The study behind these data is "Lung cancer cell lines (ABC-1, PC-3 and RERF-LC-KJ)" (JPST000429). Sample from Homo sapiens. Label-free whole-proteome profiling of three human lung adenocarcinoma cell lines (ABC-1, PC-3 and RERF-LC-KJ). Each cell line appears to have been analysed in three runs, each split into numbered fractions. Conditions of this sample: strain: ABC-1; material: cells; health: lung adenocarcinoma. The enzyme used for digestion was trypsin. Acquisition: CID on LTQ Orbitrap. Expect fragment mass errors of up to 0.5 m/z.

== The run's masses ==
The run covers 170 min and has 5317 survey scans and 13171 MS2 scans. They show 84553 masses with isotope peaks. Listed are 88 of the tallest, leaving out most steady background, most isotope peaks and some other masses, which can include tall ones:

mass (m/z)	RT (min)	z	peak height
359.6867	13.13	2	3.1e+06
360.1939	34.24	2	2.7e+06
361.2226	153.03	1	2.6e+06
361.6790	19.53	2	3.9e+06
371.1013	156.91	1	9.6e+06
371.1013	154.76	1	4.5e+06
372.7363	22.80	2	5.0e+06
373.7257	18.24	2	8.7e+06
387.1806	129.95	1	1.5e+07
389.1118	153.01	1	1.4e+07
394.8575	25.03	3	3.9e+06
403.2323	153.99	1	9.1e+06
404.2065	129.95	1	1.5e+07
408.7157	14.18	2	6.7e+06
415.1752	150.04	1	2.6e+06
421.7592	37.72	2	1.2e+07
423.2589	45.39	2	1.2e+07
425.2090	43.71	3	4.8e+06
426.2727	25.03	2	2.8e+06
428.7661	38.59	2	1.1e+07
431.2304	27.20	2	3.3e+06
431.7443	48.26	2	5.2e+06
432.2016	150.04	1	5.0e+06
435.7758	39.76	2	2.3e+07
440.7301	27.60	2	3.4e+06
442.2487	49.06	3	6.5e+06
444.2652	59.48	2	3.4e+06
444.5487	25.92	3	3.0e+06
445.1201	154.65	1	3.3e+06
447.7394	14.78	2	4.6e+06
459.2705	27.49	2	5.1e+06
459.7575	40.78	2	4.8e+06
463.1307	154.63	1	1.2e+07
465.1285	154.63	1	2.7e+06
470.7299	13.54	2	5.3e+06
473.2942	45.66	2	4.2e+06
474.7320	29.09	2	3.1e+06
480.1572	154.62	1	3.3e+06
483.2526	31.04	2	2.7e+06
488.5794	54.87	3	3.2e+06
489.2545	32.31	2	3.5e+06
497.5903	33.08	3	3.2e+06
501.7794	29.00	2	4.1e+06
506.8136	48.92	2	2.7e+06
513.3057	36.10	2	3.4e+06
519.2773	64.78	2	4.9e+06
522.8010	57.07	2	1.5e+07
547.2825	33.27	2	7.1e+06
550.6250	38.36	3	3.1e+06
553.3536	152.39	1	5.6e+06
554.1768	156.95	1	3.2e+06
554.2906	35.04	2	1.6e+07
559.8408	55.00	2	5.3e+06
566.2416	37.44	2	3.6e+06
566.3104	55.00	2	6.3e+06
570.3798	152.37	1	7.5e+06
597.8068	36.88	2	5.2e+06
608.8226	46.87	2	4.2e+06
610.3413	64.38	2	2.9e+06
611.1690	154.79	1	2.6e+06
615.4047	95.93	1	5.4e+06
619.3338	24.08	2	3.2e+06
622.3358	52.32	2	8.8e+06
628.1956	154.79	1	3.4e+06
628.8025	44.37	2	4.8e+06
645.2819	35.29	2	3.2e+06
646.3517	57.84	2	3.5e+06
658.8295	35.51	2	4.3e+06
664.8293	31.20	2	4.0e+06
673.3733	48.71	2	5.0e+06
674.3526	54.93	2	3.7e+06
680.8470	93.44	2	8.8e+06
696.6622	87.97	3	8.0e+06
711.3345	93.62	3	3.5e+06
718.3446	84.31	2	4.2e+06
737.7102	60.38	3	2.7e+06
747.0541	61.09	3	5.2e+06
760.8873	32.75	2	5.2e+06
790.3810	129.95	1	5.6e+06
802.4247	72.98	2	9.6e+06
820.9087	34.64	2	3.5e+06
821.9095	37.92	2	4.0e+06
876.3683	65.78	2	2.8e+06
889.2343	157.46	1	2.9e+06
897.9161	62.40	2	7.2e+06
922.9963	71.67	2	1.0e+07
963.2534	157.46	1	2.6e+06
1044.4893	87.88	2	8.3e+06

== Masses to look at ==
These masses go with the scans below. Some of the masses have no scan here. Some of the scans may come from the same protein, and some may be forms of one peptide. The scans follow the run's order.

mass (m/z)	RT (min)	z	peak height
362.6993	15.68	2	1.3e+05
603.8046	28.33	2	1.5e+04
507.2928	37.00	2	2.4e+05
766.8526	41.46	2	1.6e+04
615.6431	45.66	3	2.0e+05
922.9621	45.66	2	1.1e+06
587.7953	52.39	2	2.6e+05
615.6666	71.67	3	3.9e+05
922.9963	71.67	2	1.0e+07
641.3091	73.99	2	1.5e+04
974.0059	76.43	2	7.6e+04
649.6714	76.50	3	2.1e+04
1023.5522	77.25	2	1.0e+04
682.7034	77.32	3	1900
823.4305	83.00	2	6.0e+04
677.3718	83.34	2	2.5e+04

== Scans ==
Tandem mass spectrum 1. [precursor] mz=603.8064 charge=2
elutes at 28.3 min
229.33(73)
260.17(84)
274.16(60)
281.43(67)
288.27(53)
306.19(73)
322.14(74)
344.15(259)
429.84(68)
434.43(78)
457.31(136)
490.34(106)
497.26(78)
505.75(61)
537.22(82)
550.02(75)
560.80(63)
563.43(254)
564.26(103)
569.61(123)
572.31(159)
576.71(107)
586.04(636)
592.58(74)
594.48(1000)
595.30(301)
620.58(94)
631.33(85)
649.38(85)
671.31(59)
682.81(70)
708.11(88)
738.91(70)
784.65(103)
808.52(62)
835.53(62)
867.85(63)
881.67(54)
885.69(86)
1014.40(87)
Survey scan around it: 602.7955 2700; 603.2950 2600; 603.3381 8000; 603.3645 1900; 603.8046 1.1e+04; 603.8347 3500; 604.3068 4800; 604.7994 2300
Suggested sequence: C[+71.0371]M[+15.9949]TNTPVVVR
Confidence: very likely, 90%
Close rivals: none close
Protein: Pyrroline-5-carboxylate reductase 1, mitochondrial (PYCR1, P32322)
Ions assigned: 274.16 y2+ +VR, 569.61 y5+ +PVV, 784.65 y7+ +NT, 885.69 y8+ +T, 322.14 b2+ +C[+71.0371]M[+15.9949], 537.22 b4+ +TN, 867.85 y8-H2O+, 434.43 y8-H2O++, 594.48 p-H2O++

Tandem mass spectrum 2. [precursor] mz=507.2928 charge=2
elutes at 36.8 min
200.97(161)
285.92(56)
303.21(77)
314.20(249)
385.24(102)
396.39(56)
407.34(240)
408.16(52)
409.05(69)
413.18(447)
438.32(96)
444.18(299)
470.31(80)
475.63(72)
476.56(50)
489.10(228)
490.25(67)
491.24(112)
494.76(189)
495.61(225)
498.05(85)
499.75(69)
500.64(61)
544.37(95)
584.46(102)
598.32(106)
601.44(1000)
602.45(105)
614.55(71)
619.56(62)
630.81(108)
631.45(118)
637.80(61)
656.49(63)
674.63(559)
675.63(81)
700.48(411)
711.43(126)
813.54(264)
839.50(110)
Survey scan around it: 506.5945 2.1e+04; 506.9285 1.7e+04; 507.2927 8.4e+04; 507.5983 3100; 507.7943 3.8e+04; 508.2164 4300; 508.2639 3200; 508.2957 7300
Suggested sequence: AELVGQLQR
Confidence: near certain, 99%
Close rivals: none close
Protein: Phospholysine phosphohistidine inorganic pyrophosphate phosphatase (LHPP, Q9H008)
Ions assigned: 303.21 y2+ +QR, 544.37 y4+ +QL, 601.44 y5+ +G, 700.48 y6+ +V, 813.54 y7+ +L, 407.34 y7++, 200.97 b2+ +AE, 314.20 b3+ +L, 413.18 b4+ +V, 470.31 b5+ +G, 598.32 b6+ +Q, 711.43 b7+ +L, 839.50 b8+ +Q, 385.24 a4+, 602.45 y5+ M+1

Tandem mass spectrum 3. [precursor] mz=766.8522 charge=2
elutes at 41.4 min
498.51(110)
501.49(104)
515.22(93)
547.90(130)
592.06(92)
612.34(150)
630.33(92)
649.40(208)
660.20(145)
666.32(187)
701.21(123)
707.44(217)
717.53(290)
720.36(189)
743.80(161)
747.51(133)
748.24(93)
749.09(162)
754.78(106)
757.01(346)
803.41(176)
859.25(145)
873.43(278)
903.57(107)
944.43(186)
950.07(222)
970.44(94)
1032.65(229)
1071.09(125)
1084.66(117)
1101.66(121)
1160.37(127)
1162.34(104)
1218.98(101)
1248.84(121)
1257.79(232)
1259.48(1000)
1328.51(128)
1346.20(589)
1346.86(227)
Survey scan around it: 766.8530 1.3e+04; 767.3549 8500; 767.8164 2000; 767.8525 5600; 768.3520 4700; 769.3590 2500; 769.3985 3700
Suggested sequence: ELQSMADQEQVSPA
Confidence: near certain, 99%
Close rivals: none close
Protein: Pyrroline-5-carboxylate reductase 1, mitochondrial (PYCR1, P32322)
Ions assigned: 630.33 y6+, 873.43 y8+ +DQ, 944.43 y9+ +A, 1162.34 y11+ +SM, 660.20 b6+, 1160.37 b10+, 1259.48 b11+ +V, 612.34 y6-H2O+, 1328.51 b12-H2O+

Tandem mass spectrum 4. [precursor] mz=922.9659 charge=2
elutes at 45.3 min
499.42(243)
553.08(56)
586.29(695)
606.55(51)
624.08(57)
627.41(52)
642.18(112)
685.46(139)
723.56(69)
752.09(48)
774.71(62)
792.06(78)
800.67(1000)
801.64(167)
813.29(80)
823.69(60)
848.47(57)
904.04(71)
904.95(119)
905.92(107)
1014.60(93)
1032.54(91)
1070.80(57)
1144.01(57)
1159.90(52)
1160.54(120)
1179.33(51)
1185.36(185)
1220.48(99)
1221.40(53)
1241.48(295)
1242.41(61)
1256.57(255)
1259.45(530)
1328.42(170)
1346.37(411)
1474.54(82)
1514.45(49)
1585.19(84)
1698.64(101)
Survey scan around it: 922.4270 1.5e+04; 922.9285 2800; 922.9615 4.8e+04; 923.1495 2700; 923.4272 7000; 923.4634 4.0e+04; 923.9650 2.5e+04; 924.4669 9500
Relative to scan 3, this peptide measures about 312.23 Da heavier. The peaks in common include scan 3's b10+ and b11+. Moved by the same mass: that scan's y8+ to 1185.36 (y11+ here), y9+ to 1256.57 (y12+ here), y11+ to 1474.54 (y14+ here).
Suggested sequence: ELQSMADQEQVSPAAIK
Confidence: near certain, 99%
Close rivals: none close
Protein: Pyrroline-5-carboxylate reductase 1, mitochondrial (PYCR1, P32322)
Ions assigned: 499.42 y5+, 586.29 y6+ +S, 685.46 y7+ +V, 813.29 y8+ +Q, 1185.36 y11+ +DQE, 1256.57 y12+ +A, 1474.54 y14+ +SM, 1032.54 b9+, 1160.54 b10+ +Q, 1259.45 b11+ +V, 1346.37 b12+ +S, 1514.45 b14+ +PA, 1698.64 b16+ +AI, 642.18 b6-H2O+, 1241.48 b11-H2O+, 1328.42 b12-H2O+

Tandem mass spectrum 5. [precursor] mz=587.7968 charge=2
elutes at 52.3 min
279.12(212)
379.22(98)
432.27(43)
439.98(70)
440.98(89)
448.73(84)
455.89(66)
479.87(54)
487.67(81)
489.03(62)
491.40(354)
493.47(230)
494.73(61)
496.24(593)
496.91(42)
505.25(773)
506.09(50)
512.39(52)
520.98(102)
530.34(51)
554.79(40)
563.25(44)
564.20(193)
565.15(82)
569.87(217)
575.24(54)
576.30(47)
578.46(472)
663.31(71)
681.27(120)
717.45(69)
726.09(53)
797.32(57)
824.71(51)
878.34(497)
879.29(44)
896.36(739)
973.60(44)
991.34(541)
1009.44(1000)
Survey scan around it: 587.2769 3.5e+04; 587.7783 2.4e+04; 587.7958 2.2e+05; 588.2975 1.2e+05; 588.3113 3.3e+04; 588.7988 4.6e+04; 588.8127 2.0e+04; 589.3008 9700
Suggested sequence: ETVQHSDVLF
Confidence: near certain, 98%
Close rivals: none close
Protein: Pyrroline-5-carboxylate reductase 1, mitochondrial (PYCR1, P32322)
Ions assigned: 279.12 y2+ +LF, 717.45 y6+, 797.32 b7+, 896.36 b8+ +V, 448.73 b8++, 1009.44 b9+ +L, 505.25 b9++, 878.34 b8-H2O+, 578.46 p-H2O++

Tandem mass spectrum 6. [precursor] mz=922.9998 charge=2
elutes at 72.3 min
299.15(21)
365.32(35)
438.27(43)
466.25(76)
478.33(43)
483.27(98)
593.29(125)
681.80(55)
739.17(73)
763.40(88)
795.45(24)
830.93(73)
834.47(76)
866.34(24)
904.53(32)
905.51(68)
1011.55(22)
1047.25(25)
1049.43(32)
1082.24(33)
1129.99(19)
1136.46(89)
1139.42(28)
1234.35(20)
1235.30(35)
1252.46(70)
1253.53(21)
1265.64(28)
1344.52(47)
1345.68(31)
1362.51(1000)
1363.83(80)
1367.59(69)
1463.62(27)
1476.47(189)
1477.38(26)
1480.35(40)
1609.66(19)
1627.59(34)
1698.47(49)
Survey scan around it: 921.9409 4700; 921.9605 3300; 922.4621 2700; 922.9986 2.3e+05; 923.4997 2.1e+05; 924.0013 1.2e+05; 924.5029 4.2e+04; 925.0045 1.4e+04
Suggested sequence: LAALNPESNTAGLDIFAK
Confidence: near certain, 99%
Close rivals: none close
Protein: Chloride intracellular channel protein 1 (CLIC1, O00299)
Ions assigned: 365.32 y3+ +FAK, 478.33 y4+ +I, 593.29 y5+ +D, 763.40 y7+ +GL, 834.47 y8+ +A, 1049.43 y10+ +NT, 1136.46 y11+ +S, 1265.64 y12+ +E, 1362.51 y13+ +P, 681.80 y13++, 1476.47 y14+ +N, 795.45 y15++ +L, 830.93 y16++ +A, 866.34 y17++ +A, 483.27 b5+, 1011.55 b10+, 1082.24 b11+ +A, 1139.42 b12+ +G, 1252.46 b13+ +L, 1367.59 b14+ +D, 1627.59 b16+ +IF, 1344.52 y13-H2O+, 466.25 b5-NH3+, 1234.35 b13-H2O+, 1463.62 b15-NH3+, 1609.66 b16-H2O+, 1253.53 b13+ M+1, 1477.38 y14+ M+1

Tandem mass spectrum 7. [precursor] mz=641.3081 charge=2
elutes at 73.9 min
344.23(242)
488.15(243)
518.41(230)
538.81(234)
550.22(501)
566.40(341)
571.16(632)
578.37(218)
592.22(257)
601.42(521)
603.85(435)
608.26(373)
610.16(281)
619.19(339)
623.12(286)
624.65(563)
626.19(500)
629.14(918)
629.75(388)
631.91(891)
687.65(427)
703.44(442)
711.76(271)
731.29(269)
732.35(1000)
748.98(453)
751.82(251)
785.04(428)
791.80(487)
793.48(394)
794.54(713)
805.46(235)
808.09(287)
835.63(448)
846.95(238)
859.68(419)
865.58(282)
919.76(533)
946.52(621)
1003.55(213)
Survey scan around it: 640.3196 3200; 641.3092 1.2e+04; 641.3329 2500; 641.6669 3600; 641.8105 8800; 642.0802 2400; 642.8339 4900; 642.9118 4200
Suggested sequence: ETSGLMLDVGPY
Confidence: near certain, 99%
Close rivals: none close
Protein: Phospholysine phosphohistidine inorganic pyrophosphate phosphatase (LHPP, Q9H008)
Ions assigned: 550.22 y5+, 794.54 y7+ +ML, 488.15 b5+, 619.19 b6+ +M, 732.35 b7+ +L, 946.52 b9+ +DV, 1003.55 b10+ +G

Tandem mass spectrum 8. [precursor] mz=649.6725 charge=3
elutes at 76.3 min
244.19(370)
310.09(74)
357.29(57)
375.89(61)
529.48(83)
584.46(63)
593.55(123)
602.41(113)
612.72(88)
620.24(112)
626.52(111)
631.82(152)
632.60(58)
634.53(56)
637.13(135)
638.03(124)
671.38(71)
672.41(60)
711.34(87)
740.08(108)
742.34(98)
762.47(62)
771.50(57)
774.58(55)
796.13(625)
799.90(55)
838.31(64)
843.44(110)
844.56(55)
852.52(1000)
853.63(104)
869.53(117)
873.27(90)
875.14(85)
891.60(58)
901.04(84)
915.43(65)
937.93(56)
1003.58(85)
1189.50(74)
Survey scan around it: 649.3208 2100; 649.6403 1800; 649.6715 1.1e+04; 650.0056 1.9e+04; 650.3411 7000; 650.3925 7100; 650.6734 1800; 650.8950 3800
Suggested sequence: FLDGNELTLADC[+71.0371]NLLPK
Confidence: very likely, 90%
Close rivals: none close
Protein: Chloride intracellular channel protein 1 (CLIC1, O00299)
Ions assigned: 244.19 y2+ +PK, 357.29 y3+ +L, 584.46 y5+ +NL, 873.27 y7+ +DC[+71.0371], 529.48 y9++ +LA, 1003.58 b9+, 1189.50 b11+ +AD, 796.13 b14++ +C[+71.0371]NL, 852.52 b15++ +L, 891.60 y16-H2O++, 771.50 b7-H2O+, 843.44 b15-H2O++

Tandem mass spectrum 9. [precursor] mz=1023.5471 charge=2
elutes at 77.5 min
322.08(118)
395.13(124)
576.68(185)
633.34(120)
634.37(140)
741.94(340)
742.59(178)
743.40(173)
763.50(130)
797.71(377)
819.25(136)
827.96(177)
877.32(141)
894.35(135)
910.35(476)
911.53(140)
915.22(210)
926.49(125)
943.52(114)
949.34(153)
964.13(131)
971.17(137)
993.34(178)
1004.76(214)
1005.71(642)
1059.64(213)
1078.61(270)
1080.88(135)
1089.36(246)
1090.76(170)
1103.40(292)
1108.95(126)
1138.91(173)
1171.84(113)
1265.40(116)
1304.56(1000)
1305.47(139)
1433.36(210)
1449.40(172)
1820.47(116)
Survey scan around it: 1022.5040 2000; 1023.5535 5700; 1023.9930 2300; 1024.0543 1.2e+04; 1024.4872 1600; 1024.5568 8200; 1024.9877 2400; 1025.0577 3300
Suggested sequence: ILIDTGEPAIPEYISC[+71.0371]LK
Confidence: very likely, 85%
Close rivals: ILIDTGEPAPIEYISC[+71.0371]LK [long shot, 5%]
Protein: Endoribonuclease LACTB2 (LACTB2, Q53H82)
Ions assigned under the best match: 634.37 y5+, 797.71 y6+ +Y, 926.49 y7+ +E, 1304.56 y11+, 741.94 b7+, 322.08 b3-H2O+, 910.35 b9+ or y16++, 1305.47 y11+ M+1

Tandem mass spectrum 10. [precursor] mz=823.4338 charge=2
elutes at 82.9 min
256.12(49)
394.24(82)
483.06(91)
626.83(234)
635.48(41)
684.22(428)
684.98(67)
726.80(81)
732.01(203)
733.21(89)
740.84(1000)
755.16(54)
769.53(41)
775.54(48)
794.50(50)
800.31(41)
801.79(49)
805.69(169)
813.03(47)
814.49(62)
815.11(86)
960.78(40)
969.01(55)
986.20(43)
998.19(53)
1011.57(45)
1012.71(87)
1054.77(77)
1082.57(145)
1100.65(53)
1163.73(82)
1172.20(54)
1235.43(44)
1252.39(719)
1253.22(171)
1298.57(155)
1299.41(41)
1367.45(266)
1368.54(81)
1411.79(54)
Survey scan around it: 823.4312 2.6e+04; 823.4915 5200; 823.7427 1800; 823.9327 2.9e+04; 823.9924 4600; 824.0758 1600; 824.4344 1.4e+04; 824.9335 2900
Against scan 6, this peptide measures about 199.13 Da lighter. Shared peaks include that scan's b5+, b10+, b11+, b13+ and b14+. Moved by the same mass: that scan's y5+ to 394.24 (y3+ here), y8+ to 635.48 (y6+ here), y13+ to 1163.73 (y11+ here).
Suggested sequence: LAALNPESNTAGLDIF
Confidence: very likely, 85%
Close rivals: something unlisted [long shot, 15%]
Protein: Chloride intracellular channel protein 1 (CLIC1, O00299)
Ions assigned: 394.24 y3+ +DIF, 635.48 y6+ +AGL, 1163.73 y11+, 256.12 b3+ +LAA, 483.06 b5+ +LN, 1011.57 b10+, 1082.57 b11+ +A, 1252.39 b13+ +GL, 1367.45 b14+ +D, 1235.43 b13-NH3+, 814.49 p-H2O++, 1253.22 b13+ M+1, 1368.54 b14+ M+1

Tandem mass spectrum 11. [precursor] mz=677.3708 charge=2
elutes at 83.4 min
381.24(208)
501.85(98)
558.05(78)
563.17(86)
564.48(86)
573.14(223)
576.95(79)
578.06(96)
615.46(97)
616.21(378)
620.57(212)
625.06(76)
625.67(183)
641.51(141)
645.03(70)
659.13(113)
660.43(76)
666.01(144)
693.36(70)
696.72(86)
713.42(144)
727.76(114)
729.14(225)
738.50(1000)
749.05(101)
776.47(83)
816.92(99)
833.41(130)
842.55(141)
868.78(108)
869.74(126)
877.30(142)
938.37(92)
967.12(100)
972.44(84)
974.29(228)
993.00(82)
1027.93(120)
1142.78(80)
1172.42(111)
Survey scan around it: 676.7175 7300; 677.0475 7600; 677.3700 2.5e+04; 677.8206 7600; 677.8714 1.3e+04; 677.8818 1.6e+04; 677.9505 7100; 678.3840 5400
Suggested sequence: IISPTLLAEYAY
Confidence: likely, 65%
Close rivals: something unlisted [long shot, 35%]
Protein: tRNA (guanine-N(7)-)-methyltransferase (METTL1, Q9UBP6), if the peptide is right
Ions assigned: 616.21 y5+, 729.14 y6+ +L, 842.55 y7+ +L, 738.50 b7+, 938.37 b9+ +AE

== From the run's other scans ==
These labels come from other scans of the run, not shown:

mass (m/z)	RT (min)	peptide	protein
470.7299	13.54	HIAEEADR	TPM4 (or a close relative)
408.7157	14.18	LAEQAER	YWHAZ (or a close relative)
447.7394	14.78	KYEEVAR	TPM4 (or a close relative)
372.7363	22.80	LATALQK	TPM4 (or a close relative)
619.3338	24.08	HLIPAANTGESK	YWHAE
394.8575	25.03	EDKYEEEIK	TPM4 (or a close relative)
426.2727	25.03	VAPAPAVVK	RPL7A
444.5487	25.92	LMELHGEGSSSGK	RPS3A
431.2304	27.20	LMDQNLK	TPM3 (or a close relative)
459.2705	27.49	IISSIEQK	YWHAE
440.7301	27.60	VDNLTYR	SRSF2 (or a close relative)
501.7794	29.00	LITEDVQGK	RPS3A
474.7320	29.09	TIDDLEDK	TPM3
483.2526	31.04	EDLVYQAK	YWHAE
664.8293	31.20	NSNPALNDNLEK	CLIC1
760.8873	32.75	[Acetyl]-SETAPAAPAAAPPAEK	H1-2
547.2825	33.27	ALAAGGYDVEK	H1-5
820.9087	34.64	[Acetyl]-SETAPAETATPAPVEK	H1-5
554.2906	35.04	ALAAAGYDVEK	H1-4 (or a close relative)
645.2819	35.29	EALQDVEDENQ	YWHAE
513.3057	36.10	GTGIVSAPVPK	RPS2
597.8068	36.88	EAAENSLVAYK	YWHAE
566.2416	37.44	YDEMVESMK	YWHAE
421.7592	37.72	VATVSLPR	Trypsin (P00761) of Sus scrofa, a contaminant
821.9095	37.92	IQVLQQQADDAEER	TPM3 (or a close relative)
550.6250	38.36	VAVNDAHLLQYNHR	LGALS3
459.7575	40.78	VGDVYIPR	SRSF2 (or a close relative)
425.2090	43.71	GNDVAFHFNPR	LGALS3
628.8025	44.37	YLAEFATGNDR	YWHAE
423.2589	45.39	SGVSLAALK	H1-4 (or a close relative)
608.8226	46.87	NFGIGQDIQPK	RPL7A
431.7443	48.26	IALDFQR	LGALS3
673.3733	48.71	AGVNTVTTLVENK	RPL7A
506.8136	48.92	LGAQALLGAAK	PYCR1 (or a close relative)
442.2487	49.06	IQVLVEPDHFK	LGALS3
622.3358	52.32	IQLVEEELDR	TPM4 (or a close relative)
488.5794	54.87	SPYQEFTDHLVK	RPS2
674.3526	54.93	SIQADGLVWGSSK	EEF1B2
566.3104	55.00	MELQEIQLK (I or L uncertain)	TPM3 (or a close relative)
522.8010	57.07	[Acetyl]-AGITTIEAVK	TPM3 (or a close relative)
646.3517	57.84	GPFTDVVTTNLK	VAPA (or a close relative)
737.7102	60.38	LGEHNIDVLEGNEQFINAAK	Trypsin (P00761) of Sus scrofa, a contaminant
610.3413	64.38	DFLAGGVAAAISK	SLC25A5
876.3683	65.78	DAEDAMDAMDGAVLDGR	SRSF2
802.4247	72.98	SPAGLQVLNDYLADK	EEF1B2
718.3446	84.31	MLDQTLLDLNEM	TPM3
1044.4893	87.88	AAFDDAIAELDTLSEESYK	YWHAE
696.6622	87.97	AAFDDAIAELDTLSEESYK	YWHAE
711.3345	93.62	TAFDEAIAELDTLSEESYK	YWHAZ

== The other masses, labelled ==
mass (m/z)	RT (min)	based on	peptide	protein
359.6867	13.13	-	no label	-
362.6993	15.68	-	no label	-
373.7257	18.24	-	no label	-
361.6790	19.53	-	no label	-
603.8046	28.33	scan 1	C[+71.0371]M[+15.9949]TNTPVVVR	PYCR1
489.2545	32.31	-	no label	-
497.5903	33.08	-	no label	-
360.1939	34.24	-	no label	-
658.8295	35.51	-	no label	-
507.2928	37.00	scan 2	AELVGQLQR	LHPP
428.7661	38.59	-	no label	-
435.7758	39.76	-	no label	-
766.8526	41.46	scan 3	ELQSMADQEQVSPA	PYCR1
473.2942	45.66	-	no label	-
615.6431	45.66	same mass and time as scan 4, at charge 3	ELQSMADQEQVSPAAIK	PYCR1
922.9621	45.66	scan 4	ELQSMADQEQVSPAAIK	PYCR1
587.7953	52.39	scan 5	ETVQHSDVLF	PYCR1
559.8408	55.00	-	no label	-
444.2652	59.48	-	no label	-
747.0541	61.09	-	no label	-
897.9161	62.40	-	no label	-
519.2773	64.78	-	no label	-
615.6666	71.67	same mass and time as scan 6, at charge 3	LAALNPESNTAGLDIFAK	CLIC1
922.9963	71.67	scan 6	LAALNPESNTAGLDIFAK	CLIC1
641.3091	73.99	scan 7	ETSGLMLDVGPY	LHPP
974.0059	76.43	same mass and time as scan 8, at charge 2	FLDGNELTLADC[+71.0371]NLLPK	CLIC1
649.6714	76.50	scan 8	FLDGNELTLADC[+71.0371]NLLPK	CLIC1
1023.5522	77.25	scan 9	ILIDTGEPAIPEYISC[+71.0371]LK	LACTB2
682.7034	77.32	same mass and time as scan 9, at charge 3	ILIDTGEPAIPEYISC[+71.0371]LK	LACTB2
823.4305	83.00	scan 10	LAALNPESNTAGLDIF	CLIC1
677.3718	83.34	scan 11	IISPTLLAEYAY (uncertain)	METTL1, if the peptide is right
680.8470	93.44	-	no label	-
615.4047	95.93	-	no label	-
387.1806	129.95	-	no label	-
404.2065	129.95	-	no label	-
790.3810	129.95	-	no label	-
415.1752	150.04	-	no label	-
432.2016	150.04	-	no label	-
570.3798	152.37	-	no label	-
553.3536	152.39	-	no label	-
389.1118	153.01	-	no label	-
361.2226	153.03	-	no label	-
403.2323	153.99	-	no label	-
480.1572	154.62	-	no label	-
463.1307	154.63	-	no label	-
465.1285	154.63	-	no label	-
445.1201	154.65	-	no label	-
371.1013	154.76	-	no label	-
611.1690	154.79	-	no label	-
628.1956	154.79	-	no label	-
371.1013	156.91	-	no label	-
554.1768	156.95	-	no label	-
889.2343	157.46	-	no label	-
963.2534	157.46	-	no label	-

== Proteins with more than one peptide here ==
- Scans 1, 3, 4 and 5: 4 peptides of Pyrroline-5-carboxylate reductase 1, mitochondrial (PYCR1, P32322). These scans cover residues 58-67, 120-129 and 267-283 of its 319 residues.
- Scans 2 and 7: 2 peptides of Phospholysine phosphohistidine inorganic pyrophosphate phosphatase (LHPP, Q9H008). These scans cover residues 62-70 and 161-172 of its 270 residues.
- Scans 6, 8 and 10: 3 peptides of Chloride intracellular channel protein 1 (CLIC1, O00299). These scans cover residues 96-113 and 167-183 of its 241 residues.